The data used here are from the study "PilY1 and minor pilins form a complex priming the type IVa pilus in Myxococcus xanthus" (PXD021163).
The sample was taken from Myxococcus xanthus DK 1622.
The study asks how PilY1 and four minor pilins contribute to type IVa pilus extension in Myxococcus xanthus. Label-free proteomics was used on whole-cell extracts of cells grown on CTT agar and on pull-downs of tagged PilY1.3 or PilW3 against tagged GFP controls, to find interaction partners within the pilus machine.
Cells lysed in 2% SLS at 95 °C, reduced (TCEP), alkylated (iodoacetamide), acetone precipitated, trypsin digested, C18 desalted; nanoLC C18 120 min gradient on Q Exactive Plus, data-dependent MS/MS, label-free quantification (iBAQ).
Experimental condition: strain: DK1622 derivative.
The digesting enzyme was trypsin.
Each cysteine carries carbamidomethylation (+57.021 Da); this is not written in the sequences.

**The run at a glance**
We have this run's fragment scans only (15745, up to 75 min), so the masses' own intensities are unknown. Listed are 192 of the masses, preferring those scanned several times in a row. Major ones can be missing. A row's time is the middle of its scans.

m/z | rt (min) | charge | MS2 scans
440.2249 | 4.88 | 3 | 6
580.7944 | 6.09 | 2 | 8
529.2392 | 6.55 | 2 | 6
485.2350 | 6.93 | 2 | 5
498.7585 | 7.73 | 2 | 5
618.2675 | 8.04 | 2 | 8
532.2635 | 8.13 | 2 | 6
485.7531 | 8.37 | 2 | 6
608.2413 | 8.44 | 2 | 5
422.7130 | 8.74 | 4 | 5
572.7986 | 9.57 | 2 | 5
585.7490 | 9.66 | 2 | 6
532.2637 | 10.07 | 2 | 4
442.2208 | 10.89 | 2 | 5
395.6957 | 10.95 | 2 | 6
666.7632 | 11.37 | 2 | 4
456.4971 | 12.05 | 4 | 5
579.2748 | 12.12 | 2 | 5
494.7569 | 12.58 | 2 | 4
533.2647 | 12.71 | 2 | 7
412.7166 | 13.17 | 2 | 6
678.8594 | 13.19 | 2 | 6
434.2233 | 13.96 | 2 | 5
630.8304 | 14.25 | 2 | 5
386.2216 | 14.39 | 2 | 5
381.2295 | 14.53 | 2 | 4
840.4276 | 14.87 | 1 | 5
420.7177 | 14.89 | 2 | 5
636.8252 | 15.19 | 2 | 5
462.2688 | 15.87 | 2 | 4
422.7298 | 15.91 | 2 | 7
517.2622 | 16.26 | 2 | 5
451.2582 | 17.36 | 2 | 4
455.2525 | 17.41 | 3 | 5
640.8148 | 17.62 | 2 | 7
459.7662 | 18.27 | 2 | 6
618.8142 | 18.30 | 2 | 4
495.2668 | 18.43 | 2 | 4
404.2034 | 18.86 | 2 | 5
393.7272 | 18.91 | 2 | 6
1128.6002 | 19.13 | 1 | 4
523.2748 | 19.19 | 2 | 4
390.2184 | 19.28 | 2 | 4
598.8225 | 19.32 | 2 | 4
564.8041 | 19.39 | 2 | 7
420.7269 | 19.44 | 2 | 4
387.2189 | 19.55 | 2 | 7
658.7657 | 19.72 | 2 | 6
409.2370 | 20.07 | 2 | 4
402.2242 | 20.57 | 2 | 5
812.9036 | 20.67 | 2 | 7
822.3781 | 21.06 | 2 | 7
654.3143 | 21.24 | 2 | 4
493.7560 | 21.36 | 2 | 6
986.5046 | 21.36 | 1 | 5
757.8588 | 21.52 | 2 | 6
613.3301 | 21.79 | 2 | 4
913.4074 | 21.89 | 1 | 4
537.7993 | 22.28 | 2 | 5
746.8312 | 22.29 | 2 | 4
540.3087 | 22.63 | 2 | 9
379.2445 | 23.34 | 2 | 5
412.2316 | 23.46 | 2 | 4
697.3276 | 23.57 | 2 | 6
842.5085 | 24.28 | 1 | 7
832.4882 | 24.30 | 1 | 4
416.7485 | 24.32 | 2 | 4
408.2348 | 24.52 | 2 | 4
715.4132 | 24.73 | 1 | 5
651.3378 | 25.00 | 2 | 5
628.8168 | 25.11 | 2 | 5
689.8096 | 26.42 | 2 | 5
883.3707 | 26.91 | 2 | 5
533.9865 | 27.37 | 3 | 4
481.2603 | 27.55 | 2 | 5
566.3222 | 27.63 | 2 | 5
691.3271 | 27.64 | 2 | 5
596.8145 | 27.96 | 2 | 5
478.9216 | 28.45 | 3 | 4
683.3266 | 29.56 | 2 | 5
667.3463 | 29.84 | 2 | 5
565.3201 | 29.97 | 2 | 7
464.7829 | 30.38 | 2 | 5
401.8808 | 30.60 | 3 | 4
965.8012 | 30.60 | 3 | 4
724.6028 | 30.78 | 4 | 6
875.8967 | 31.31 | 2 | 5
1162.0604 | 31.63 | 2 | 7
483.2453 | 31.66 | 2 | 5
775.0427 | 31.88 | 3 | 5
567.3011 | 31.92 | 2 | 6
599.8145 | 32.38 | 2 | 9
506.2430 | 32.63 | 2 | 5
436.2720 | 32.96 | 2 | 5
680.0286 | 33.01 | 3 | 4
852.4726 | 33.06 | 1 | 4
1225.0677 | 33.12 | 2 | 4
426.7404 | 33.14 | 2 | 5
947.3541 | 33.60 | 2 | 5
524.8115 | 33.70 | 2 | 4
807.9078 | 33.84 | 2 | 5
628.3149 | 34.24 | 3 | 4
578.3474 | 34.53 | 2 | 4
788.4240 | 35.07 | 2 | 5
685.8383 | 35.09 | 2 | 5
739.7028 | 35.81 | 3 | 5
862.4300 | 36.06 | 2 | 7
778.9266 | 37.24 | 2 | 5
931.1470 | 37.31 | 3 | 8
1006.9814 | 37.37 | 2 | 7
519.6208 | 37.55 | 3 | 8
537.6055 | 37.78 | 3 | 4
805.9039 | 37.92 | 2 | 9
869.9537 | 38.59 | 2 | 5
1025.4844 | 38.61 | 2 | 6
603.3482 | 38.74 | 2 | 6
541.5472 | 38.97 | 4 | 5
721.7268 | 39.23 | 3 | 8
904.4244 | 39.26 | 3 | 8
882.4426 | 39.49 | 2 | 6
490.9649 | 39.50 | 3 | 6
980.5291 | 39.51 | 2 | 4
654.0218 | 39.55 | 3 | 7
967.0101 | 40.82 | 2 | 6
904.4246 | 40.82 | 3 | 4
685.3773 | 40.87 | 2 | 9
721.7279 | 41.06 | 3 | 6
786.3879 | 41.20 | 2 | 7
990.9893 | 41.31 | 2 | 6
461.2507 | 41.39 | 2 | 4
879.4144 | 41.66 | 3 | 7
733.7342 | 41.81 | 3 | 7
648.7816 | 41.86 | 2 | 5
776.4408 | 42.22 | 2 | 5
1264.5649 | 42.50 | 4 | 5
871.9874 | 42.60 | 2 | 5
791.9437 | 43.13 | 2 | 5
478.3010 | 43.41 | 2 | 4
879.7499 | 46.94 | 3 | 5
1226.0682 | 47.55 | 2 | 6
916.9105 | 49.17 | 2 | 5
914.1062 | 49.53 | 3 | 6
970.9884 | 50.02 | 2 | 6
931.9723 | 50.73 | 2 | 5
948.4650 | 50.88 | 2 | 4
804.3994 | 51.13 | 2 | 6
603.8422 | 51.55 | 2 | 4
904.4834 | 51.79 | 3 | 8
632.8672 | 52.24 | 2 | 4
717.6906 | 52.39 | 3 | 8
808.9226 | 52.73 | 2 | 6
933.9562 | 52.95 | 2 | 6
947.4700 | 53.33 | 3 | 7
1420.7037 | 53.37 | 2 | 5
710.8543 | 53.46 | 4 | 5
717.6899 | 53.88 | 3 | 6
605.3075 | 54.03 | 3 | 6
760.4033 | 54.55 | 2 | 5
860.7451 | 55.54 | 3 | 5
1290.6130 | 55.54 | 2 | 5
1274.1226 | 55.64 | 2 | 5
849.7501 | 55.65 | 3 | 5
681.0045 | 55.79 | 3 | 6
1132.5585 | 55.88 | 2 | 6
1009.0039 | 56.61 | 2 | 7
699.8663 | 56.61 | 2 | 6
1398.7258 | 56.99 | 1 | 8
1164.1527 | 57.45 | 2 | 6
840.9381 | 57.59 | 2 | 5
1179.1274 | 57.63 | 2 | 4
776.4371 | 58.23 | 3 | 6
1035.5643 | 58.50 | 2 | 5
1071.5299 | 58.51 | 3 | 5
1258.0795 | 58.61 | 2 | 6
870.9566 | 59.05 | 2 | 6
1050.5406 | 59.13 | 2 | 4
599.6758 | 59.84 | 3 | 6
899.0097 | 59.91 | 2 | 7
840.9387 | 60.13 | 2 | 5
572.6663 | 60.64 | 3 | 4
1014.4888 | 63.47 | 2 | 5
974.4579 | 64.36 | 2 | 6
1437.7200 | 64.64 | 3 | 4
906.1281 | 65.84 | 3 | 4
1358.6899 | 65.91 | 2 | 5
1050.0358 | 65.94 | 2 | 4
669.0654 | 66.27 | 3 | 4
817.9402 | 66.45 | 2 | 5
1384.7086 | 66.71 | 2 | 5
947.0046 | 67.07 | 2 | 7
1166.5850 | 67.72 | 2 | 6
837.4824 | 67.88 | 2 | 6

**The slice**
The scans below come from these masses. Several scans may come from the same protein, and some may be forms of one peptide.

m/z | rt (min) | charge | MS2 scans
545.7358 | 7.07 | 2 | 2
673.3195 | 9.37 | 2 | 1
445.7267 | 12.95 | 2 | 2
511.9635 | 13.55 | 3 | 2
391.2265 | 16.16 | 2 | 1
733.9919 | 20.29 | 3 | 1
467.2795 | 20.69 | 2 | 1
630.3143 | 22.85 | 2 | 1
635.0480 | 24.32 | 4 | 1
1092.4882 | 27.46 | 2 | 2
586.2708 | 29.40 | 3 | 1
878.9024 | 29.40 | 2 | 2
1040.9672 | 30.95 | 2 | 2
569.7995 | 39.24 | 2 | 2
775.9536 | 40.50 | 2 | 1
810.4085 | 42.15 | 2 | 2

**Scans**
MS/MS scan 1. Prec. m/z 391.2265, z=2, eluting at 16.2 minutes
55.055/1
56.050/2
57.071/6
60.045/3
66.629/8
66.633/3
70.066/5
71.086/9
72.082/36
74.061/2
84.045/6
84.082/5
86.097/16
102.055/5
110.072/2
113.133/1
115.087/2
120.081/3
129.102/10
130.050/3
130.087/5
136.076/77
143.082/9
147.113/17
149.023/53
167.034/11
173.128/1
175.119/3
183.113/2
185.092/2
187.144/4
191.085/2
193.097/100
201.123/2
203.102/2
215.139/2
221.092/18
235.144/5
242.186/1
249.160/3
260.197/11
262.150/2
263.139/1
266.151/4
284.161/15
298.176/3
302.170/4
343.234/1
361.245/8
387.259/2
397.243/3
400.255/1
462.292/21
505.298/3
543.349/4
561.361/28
Ranked matches:
#1 GYVTTIK [99%]
Fragment matches: immonium V 72.082; immonium T 74.061; immonium K-NH3 84.082; immonium L/I 86.097; y1-H2O 129.102; y1-NH3 130.087; immonium Y 136.076; y1 147.113; int VT-CO 173.128; int VT-H2O 183.113; int TT-H2O 185.092; int TI-CO 187.144; a2 193.097; int VT 201.123; int TT 203.102; int TI 215.139; b2 221.092; int YV-CO 235.144; y2-H2O 242.186; y2 260.197; int YV 263.139; int VTT-H2O 284.161; int VTT 302.170; y3-H2O 343.234; y3 361.245; y4 462.292; y5-H2O 543.349; y5 561.361

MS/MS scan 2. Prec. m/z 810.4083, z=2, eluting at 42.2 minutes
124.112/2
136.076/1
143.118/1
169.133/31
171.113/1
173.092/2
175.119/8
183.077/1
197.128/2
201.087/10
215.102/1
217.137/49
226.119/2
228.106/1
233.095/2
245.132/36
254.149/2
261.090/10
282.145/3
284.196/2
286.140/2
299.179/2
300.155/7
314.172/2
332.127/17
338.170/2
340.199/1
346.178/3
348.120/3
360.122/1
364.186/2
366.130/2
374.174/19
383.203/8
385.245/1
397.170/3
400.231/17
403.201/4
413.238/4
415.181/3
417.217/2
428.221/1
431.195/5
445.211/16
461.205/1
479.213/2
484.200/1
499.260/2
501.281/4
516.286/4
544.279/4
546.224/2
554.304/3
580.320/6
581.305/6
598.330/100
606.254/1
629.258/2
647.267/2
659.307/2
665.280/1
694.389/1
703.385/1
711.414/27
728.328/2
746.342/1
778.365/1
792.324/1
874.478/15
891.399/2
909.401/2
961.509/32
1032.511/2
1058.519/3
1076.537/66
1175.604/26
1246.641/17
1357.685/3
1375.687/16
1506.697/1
Ranked matches:
#1 LMEAVDSYIPTPQR [99%]
Fragment matches: immonium Y 136.076; int AV-CO 143.118; int AV 171.113; int EA-CO 173.092; y1 175.119; int EA-H2O 183.077; int EA 201.087; int VD 215.102; a2 217.137; int PQ 226.119; int ME-CO 233.095; b2 245.132; int ME 261.090; int EAV-H2O 282.145; int AVD 286.140; int EAV 300.155; int MEA 332.127; a3 346.178; int DSY-H2O 348.120; int SYI 364.186; int DSY 366.130; b3 374.174; y3-NH3 383.203; y3 400.231; int EAVD 415.181; a4 417.217; int MEAV 431.195; b4 445.211; int DSYI 479.213; y4 501.281; a5 516.286; b5 544.279; y5-H2O 580.320; y5-NH3 581.305; y5 598.330; b6 659.307; y6-NH3 694.389; y6 711.414; b7-H2O 728.328; b7 746.342; y7 874.478; b8-H2O 891.399; b8 909.401; y8 961.509; y9-H2O 1058.519; y9 1076.537; y10 1175.604; y11 1246.641; y12-H2O 1357.685; y12 1375.687

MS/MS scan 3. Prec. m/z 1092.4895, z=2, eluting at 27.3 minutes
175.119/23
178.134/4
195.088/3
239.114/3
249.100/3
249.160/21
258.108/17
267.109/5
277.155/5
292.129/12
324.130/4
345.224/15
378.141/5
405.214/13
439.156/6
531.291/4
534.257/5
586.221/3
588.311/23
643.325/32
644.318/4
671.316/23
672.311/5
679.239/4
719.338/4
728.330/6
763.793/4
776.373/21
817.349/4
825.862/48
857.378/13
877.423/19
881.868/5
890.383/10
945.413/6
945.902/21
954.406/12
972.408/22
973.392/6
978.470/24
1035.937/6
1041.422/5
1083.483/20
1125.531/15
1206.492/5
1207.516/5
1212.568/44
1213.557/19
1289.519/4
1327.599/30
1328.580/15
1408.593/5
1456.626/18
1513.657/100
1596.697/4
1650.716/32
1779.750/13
Ranked matches:
#1 LYQEHGEDSFTTGMGGEAVR [99%]
Fragment matches: y1 175.119; int HG 195.088; int EH-CO 239.114; int EH-H2O 249.100; a2 249.160; int QE 258.108; int EH 267.109; b2 277.155; int YQ 292.129; int EHG 324.130; y3 345.224; b3 405.214; int HGED 439.156; y5 531.291; b4 534.257; y6 588.311; b5 671.316; y7 719.338; b6 728.330; y8 776.373; y16-NH3++ 817.349; y16++ 825.862; b7 857.378; y9 877.423; y17-NH3++ 881.868; y17++ 890.383; y18-H2O++ 945.413; y18-NH3++ 945.902; y18++ 954.406; b8 972.408; y10 978.470; y19++ 1035.937; b9-H2O 1041.422; p-H2O++ 1083.483; y11 1125.531; b10 1206.492; y12 1212.568; b11-H2O 1289.519; y13 1327.599; b12 1408.593; y14 1456.626; y15 1513.657; y16 1650.716; y17 1779.750

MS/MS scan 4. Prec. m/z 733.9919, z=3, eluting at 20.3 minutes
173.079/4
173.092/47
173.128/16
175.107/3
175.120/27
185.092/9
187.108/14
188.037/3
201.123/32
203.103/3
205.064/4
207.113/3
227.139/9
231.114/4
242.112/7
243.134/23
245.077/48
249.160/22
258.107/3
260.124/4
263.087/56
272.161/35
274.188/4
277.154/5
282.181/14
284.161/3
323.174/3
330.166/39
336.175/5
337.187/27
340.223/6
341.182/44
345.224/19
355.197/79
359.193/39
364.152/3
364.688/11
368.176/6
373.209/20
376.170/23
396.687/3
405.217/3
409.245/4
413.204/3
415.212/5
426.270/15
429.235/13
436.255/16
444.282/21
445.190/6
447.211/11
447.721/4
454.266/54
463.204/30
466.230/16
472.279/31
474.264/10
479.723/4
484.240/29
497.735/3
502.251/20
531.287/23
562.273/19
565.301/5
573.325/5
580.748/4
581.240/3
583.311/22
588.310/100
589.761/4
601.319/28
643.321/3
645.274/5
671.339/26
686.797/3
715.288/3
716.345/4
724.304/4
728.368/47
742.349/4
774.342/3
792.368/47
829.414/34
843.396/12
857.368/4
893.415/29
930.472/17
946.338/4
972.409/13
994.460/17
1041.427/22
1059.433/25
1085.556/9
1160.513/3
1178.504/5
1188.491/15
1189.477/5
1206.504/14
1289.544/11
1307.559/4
Relative to scan 3, the neutral mass is about 15.99 Da heavier. The peaks in common include that scan's b2, b3, b8, b10, y1, y3, y5 and y6. Moved by the same mass: that scan's y8 to 792.368, y9 to 893.415, y10 to 994.460.
Ranked matches:
#1 LYQEHGEDSFTTGM[Oxidation]GGEAVR [99%]
Fragment matches: y1 175.120; int TTG-H2O 242.112; a2 249.160; int GEA 258.107; int TTG 260.124; y2 274.188; b2 277.154; y7-CH4SO++ 336.175; y3 345.224; y8-CH4SO++ 364.688; y7++ 368.176; y8++ 396.687; b3 405.217; y9-CH4SO++ 415.212; y9++ 447.211; y4 474.264; y10++ 497.735; y5 531.287; y6 588.310; b11-H2O++ 645.274; b13-H2O++ 724.304; y8-CH4SO 728.368; y8 792.368; y9-CH4SO 829.414; y9 893.415; b8 972.409; y10 994.460; b9-H2O 1041.427; b9 1059.433; a10 1178.504; b10-H2O 1188.491; b10-NH3 1189.477; b10 1206.504; b11-H2O 1289.544; b11 1307.559

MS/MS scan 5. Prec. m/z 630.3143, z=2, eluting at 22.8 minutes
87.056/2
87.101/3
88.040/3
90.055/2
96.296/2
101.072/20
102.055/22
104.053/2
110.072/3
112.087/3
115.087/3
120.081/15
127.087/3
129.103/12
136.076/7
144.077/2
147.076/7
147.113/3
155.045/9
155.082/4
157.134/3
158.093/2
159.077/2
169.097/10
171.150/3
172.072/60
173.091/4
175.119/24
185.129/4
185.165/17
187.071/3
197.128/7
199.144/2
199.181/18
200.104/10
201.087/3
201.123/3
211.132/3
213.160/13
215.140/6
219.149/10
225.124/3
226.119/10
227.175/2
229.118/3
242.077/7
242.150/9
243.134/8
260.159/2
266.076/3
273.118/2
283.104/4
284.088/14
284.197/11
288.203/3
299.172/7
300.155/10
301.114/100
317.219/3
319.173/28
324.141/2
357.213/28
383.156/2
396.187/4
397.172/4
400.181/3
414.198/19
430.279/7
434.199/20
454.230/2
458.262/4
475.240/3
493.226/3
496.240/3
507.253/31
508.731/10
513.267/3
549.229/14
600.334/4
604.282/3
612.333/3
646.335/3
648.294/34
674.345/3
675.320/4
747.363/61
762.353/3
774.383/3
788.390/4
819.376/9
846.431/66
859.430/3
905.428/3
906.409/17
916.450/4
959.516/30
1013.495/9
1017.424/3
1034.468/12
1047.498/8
Ranked matches:
#1 NGEIVVVDDSGR [99%]
Fragment matches: a1 87.056; immonium D 88.040; immonium E 102.055; immonium R-NH3 112.087; a2 144.077; b2-NH3 155.045; y1-NH3 158.093; int GE-CO 159.077; int VV-CO 171.150; b2 172.072; y1 175.119; int IV-CO 185.165; int GE 187.071; int VV 199.144; int IV 213.160; int EI-CO 215.140; int EI-H2O 225.124; int EI 243.134; a3 273.118; b3-H2O 283.104; b3-NH3 284.088; int GEI 300.155; b3 301.114; y3 319.173; b4-H2O 396.187; b4-NH3 397.172; b4 414.198; y4 434.199; b5-NH3 496.240; b5 513.267; y5 549.229; b6 612.333; y6 648.294; y7 747.363; y8 846.431; y9 959.516

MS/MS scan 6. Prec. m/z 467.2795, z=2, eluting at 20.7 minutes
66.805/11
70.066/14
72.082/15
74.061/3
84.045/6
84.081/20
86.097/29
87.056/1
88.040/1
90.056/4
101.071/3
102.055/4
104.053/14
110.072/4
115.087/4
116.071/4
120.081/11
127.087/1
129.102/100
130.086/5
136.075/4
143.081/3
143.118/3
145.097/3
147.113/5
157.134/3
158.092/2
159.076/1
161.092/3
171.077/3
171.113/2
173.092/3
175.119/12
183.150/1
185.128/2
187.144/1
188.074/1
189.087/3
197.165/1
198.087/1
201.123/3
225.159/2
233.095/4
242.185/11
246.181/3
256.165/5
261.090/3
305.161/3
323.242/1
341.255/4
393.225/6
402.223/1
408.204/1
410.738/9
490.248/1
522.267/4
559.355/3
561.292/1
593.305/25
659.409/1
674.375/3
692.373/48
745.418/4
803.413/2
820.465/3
Ranked matches:
#1 LKVAEAFR [99%]
Fragment matches: immonium V 72.082; immonium E-H2O 84.045; immonium K-NH3 84.081; immonium L/I 86.097; immonium E 102.055; immonium F 120.081; int VA-CO 143.118; y1-NH3 158.092; int VA 171.113; y1 175.119; b2-NH3 225.159; b2 242.185; y2-NH3 305.161; b3-H2O 323.242; b3 341.255; y3 393.225; y7-NH3++ 402.223; y7++ 410.738; y4 522.267; y5 593.305; y6 692.373; y7 820.465

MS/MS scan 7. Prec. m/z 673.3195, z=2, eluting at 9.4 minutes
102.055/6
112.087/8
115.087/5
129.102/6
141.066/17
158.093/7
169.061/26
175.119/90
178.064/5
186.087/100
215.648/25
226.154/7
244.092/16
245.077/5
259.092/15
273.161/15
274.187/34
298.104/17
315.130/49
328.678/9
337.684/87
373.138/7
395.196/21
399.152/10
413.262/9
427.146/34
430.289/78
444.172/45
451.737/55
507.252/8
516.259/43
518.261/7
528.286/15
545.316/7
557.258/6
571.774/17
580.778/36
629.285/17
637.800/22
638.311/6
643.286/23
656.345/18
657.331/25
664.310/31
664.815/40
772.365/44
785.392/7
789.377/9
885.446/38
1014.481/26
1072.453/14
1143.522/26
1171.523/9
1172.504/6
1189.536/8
Ranked matches:
#1 ANEEIDEDRVR [99%]
Fragment matches: immonium E 102.055; immonium R-NH3 112.087; a2 158.093; b2-NH3 169.061; y1 175.119; b2 186.087; int NE 244.092; int DE 245.077; int EE 259.092; y2 274.187; b3-NH3 298.104; b3 315.130; y5-H2O++ 328.678; y5++ 337.684; int NEE 373.138; y6++ 395.196; y3-NH3 413.262; b4-NH3 427.146; y3 430.289; b4 444.172; y7++ 451.737; y8-H2O++ 507.252; y8++ 516.259; y4-NH3 528.286; y4 545.316; b5 557.258; y9-H2O++ 571.774; y9++ 580.778; y10-NH3++ 629.285; y10++ 637.800; y5-H2O 656.345; y5-NH3 657.331; p-H2O++ 664.310; p-H2O++ iso1 664.815; y6-NH3 772.365; y7-NH3 885.446; y8-NH3 1014.481; b9 1072.453; y9-NH3 1143.522; b10 1171.523

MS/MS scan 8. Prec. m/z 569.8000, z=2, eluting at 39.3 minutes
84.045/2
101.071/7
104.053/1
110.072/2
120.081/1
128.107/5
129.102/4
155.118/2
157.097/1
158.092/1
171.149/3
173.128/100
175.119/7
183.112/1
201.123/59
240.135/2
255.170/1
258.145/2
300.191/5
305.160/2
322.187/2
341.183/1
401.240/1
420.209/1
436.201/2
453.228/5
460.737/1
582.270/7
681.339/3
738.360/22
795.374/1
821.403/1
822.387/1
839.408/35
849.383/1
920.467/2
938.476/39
Ranked matches:
#1 TVVTGVEMFR [99%]
Fragment matches: immonium E-H2O 84.045; immonium M 104.053; immonium F 120.081; int GV-CO 129.102; int GV 157.097; y1-NH3 158.092; a2 173.128; y1 175.119; b2-H2O 183.112; b2 201.123; int VTG-H2O 240.135; int VTG 258.145; b3 300.191; y2-NH3 305.160; y2 322.187; b4 401.240; y7++ 420.209; y3-NH3 436.201; y3 453.228; y8-H2O++ 460.737; y4 582.270; y5 681.339; y6 738.360; y7-H2O 821.403; y7-NH3 822.387; y7 839.408; y8-H2O 920.467; y8 938.476

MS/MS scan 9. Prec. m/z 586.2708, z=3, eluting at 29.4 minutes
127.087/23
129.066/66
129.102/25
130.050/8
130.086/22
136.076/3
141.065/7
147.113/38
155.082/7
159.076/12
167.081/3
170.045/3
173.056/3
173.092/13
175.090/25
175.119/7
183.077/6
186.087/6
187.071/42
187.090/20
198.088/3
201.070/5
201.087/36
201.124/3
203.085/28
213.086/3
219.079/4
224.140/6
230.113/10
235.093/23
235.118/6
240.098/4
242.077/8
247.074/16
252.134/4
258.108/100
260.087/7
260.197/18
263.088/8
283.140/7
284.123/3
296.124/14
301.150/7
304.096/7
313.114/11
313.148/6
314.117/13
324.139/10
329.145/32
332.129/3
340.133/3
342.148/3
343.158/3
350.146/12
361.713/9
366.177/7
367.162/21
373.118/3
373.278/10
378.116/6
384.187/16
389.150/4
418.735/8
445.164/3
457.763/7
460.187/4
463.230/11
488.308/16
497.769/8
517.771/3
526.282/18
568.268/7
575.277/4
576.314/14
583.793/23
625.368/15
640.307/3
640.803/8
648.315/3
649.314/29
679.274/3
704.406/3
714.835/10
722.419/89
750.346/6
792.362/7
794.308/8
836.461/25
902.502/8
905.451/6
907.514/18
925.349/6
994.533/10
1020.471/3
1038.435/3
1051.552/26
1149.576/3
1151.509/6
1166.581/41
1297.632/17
Ranked matches:
#1 AGEAMMDGSANPHDILK [99%]
Fragment matches: b2 129.066; y1-H2O 129.102; y1-NH3 130.086; int SA-H2O 141.065; y1 147.113; int SA 159.076; int DG 173.056; int EA-CO 173.092; int AM-CO 175.090; int EA-H2O 183.077; int AN 186.087; int GE 187.071; int EA 201.087; int AM 203.085; int MD-CO 219.079; a3 230.113; int MM-CO 235.093; int PH 235.118; b3-H2O 240.098; int DGS-H2O 242.077; int MD 247.074; b3 258.108; int DGS 260.087; y2 260.197; int MM 263.088; int ANP 283.140; a4 301.150; int MDG 304.096; int EAM-H2O 314.117; b4 329.145; int EAM 332.129; int PHD 350.146; y6++ 361.713; int HDI 366.177; y3 373.278; int MMD 378.116; int GEAM 389.150; y7++ 418.735; b5 460.187; int PHDI 463.230; y4 488.308; y9++ 497.769; y10-NH3++ 517.771; y10++ 526.282; y11-NH3++ 575.277; int PHDIL 576.314; y11++ 583.793; y5 625.368; y12-H2O++ 640.307; y12-NH3++ 640.803; y12++ 649.314; y6-H2O 704.406; y13++ 714.835; y6 722.419; y14++ 750.346; y7 836.461; y9 994.533; y10 1051.552; y11 1166.581; y12 1297.632

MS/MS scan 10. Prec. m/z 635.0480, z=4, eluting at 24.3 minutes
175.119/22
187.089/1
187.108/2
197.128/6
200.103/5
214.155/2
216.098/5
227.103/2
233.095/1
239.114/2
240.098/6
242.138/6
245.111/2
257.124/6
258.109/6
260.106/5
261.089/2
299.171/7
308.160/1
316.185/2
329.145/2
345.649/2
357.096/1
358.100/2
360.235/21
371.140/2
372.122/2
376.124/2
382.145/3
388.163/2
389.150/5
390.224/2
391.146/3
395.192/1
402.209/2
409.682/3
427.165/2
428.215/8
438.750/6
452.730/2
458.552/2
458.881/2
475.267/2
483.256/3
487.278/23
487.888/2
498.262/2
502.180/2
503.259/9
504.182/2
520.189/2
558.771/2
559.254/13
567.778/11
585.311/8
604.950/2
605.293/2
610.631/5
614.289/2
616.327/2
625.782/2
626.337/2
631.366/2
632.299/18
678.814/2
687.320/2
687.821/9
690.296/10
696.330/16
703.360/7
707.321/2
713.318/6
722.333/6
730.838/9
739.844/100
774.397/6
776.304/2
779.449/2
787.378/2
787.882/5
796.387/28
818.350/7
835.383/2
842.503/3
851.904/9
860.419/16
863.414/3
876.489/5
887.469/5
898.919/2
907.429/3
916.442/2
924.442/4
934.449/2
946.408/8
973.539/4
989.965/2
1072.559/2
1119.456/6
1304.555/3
Ranked matches:
#1 VAQEMMQQISQEETTGDRDGKR [99%]
Fragment matches: y1 175.119; int AQ 200.103; int SQ 216.098; int EM-CO 233.095; int QE-H2O 240.098; int QQ 257.124; int QE 258.109; int MQ 260.106; int EM 261.089; b3 299.171; y5++ 316.185; int AQE 329.145; y3 360.235; int QEM-H2O 371.140; int MQQ 388.163; int QEM 389.150; int MMQ 391.146; y7++ 402.209; b4 428.215; y8++ 452.730; y4 475.267; y9++ 503.259; int QEMM 520.189; y10-H2O++ 558.771; b5 559.254; y10++ 567.778; y5 631.366; y11++ 632.299; y12-H2O++ 687.320; y12-NH3++ 687.821; b6 690.296; y12++ 696.330; y13-H2O++ 730.838; y13++ 739.844; y14-H2O++ 787.378; y14-NH3++ 787.882; y14++ 796.387; b7 818.350; y15-NH3++ 851.904; y15++ 860.419; y16++ 924.442; b8 946.408; y17++ 989.965

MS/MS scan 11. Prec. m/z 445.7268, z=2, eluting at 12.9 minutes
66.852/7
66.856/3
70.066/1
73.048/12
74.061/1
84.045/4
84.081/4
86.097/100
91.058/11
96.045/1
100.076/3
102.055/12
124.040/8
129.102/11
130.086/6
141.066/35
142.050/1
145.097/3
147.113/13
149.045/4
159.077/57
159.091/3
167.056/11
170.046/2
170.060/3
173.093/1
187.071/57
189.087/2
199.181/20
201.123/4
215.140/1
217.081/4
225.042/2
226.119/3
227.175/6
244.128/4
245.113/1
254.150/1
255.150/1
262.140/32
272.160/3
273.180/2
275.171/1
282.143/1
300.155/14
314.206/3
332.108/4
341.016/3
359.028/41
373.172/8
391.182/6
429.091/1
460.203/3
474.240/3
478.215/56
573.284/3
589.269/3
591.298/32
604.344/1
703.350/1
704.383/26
Ranked matches:
#1 GELISEDK [99%]
Fragment matches: immonium E-H2O 84.045; immonium K-NH3 84.081; immonium L/I 86.097; immonium E 102.055; y1-H2O 129.102; y1-NH3 130.086; y1 147.113; a2 159.077; b2 187.071; int SE-CO 189.087; int LI-CO 199.181; int IS 201.123; int SE 217.081; int LI 227.175; y2-H2O 244.128; y2-NH3 245.113; y2 262.140; a3 272.160; b3-H2O 282.143; b3 300.155; int LIS 314.206; int SED 332.108; y3-H2O 373.172; y3 391.182; y4-H2O 460.203; y4 478.215; y5-H2O 573.284; y5 591.298; y6 704.383

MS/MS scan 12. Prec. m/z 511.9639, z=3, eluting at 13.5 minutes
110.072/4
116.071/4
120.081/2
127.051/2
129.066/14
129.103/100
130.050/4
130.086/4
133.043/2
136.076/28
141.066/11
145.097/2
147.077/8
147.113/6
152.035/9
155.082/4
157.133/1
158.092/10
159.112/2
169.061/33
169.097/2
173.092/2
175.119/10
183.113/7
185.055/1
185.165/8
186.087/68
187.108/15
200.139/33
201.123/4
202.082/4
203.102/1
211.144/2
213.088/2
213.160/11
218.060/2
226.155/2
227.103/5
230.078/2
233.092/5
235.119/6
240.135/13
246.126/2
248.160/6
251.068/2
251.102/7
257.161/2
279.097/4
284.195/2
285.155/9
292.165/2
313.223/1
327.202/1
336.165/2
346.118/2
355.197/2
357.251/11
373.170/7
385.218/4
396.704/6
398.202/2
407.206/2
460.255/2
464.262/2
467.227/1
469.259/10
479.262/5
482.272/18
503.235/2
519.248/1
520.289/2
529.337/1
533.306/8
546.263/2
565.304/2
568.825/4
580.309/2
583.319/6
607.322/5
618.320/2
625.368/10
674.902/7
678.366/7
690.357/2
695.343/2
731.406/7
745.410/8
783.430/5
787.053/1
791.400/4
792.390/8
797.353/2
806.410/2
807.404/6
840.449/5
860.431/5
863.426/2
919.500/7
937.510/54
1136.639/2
Ranked matches:
#1 GQVLAKPGSITPHTK [99%]
Fragment matches: immonium H 110.072; y2-NH3++ 116.071; y1-H2O 129.103; y1-NH3 130.086; y1 147.113; a2 158.092; b2-NH3 169.061; b2 186.087; y2 248.160; a3 257.161; int VLA 284.195; b3 285.155; y5++ 292.165; int LAK 313.223; int TPH 336.165; int PGSI 355.197; y3 385.218; y9-H2O++ 460.255; y4-H2O 464.262; y9++ 469.259; y4 482.272; y10++ 533.306; y5-H2O 565.304; y11++ 568.825; y5 583.319; y12++ 625.368; y13++ 674.902; y7 783.430; y8 840.449; y9-H2O 919.500; y9 937.510; y11 1136.639

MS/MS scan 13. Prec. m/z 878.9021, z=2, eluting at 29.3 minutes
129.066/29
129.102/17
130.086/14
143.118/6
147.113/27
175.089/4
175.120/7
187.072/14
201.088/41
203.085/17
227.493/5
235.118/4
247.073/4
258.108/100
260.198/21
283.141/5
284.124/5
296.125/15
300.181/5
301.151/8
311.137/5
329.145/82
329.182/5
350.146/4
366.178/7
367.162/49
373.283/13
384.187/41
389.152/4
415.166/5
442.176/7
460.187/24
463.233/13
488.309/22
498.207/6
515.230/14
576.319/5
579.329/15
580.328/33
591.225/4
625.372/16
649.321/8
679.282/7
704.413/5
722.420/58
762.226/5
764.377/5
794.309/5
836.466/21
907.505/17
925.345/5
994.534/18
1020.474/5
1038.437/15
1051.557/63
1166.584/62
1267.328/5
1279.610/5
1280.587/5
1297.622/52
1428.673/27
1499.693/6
The same neutral mass as scan 9, at another charge and at about the same time. The peaks in common include scan 9's y5, y6, y7, y9, y10, y11, y12 and y12++.
Ranked matches:
#1 AGEAMMDGSANPHDILK [99%]
Fragment matches: b2 129.066; y1-H2O 129.102; y1-NH3 130.086; y1 147.113; int AM-CO 175.089; int GE 187.072; int EA 201.088; int AM 203.085; int PH 235.118; int MD 247.073; b3 258.108; y2 260.198; int ANP 283.141; a4 301.151; b4-H2O 311.137; b4 329.145; int PHD 350.146; int HDI 366.178; y3 373.283; int GEAM 389.152; b5-H2O 442.176; b5 460.187; int PHDI 463.233; y4 488.309; int PHDIL 576.319; b6 591.225; y5 625.372; y12++ 649.321; y6-H2O 704.413; y6 722.420; y7 836.466; y8 907.505; y9 994.534; y10 1051.557; y11 1166.584; y12-H2O 1279.610; y12-NH3 1280.587; y12 1297.622; y13 1428.673; y14 1499.693

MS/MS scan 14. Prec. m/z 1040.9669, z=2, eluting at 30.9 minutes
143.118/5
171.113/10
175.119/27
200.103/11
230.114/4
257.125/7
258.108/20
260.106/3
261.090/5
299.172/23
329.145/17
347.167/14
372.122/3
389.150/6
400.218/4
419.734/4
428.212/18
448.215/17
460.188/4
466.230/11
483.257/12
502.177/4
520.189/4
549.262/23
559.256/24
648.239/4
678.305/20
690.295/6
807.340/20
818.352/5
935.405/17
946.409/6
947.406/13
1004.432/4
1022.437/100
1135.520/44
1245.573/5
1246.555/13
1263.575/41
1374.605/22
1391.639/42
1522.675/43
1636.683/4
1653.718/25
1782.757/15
Compared with scan 10, the neutral mass is about 456.24 Da lighter. Recurring here: that scan's b3, b4, b5, b6, b7, b8 and y1.
Ranked matches:
#1 VAQEMMQQISQEETTGDR [99%]
Fragment matches: a2 143.118; b2 171.113; y1 175.119; int AQ 200.103; int QE-CO 230.114; int QQ 257.125; int QE 258.108; int MQ 260.106; int EM 261.090; b3 299.172; int AQE 329.145; y3 347.167; int QEM 389.150; a4 400.218; b4 428.212; y4 448.215; int AQEM 460.188; int QEMM 520.189; y5 549.262; b5 559.256; y6 678.305; b6 690.295; y7 807.340; b7 818.352; y8 935.405; b8 946.409; y16-NH3++ 947.406; y9-H2O 1004.432; y9 1022.437; y10 1135.520; y11-H2O 1245.573; y11-NH3 1246.555; y11 1263.575; y12-NH3 1374.605; y12 1391.639; y13 1522.675; y14-NH3 1636.683; y14 1653.718; y15 1782.757

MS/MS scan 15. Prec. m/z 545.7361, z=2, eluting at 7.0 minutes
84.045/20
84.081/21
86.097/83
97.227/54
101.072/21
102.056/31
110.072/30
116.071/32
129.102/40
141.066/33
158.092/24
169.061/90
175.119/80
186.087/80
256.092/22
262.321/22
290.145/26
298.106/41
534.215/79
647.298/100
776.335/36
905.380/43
Relative to scan 7, the neutral mass is about 255.17 Da lighter. Shared peaks include that scan's b2 and y1. Shifted by that mass: that scan's y4 to 290.145 (y2 here).
Ranked matches:
#1 ANEEIDEDR [99%]
Fragment matches: immonium E-H2O 84.045; immonium L/I 86.097; immonium E 102.056; a2 158.092; b2-NH3 169.061; y1 175.119; b2 186.087; y2 290.145; b3-NH3 298.106; y4 534.215; y5 647.298; y6 776.335; y7 905.380

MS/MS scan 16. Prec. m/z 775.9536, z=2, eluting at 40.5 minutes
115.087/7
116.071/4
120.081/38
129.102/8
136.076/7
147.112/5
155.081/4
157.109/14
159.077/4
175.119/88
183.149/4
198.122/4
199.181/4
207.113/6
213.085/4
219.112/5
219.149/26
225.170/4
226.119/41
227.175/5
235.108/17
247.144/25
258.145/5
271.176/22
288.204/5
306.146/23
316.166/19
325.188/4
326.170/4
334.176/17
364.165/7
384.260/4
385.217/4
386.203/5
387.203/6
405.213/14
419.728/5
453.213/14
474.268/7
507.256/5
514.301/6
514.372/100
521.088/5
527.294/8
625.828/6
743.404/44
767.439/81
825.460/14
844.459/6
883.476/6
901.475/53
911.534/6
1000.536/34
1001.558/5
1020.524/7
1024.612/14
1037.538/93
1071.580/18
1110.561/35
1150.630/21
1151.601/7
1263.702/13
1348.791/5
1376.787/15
Ranked matches:
#1 RLQELNAPDIIIR [99%]
Fragment matches: y1-H2O 157.109; y1 175.119; int II-CO 199.181; int PD 213.085; int II 227.175; y2-NH3 271.176; y2 288.204; int PDI 326.170; y3-NH3 384.260; y4 514.372; b4 527.294; p-NH3++ 767.439; b7 825.460; y8 911.534; b9-NH3 1020.524; y9 1024.612; b9 1037.538; b10 1150.630; b11 1263.702; a12 1348.791; b12 1376.787
Looks chimeric with: VFSFAVGTPTAAQQK, 2+, precursor 776.41. Ions: y1 147.112; b2 247.144; b3 334.176; y4 474.268; y7 743.404; y8 844.459; y9 901.475; y10 1000.536; y11 1071.580

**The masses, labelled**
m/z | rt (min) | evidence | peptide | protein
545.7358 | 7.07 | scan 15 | ANEEIDEDR | rpoC
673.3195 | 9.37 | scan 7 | ANEEIDEDRVR | rpoC
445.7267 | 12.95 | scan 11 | GELISEDK | rpoC
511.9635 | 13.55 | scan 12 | GQVLAKPGSITPHTK | tuf2 (or a close relative)
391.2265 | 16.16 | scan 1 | GYVTTIK | rpoC
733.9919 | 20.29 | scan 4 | LYQEHGEDSFTTGM[Oxidation]GGEAVR | rpoC
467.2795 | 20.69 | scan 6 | LKVAEAFR | rpoC
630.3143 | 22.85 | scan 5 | NGEIVVVDDSGR | rpoC
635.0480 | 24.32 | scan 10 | VAQEMMQQISQEETTGDRDGKR | rpoC
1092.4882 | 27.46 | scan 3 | LYQEHGEDSFTTGMGGEAVR | rpoC
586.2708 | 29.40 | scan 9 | AGEAMMDGSANPHDILK | rpoC
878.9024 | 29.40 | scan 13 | AGEAMMDGSANPHDILK | rpoC
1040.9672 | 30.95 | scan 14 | VAQEMMQQISQEETTGDR | rpoC
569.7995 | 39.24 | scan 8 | TVVTGVEMFR | tuf2 (or a close relative)
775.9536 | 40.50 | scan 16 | RLQELNAPDIIIR | rpoC
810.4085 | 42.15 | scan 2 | LMEAVDSYIPTPQR | tuf2 (or a close relative)

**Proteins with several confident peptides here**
- Scans 1, 3, 4, 5, 6, 7, 9, 10, 11, 13, 14, 15 and 16: 11 peptides of DNA-directed RNA polymerase subunit beta' (rpoC, Q1D7U2). These scans cover residues 157-164, 168-187, 222-229, 282-294, 390-396, 681-702, 851-861, 970-981 and 1197-1213 of its 1403 residues.
- Scans 2, 8 and 12: 3 peptides of Elongation factor Tu 2 (tuf2, Q1D776). These scans cover residues 194-207, 256-265 and 292-306 of its 396 residues. Each could also come from a close relative.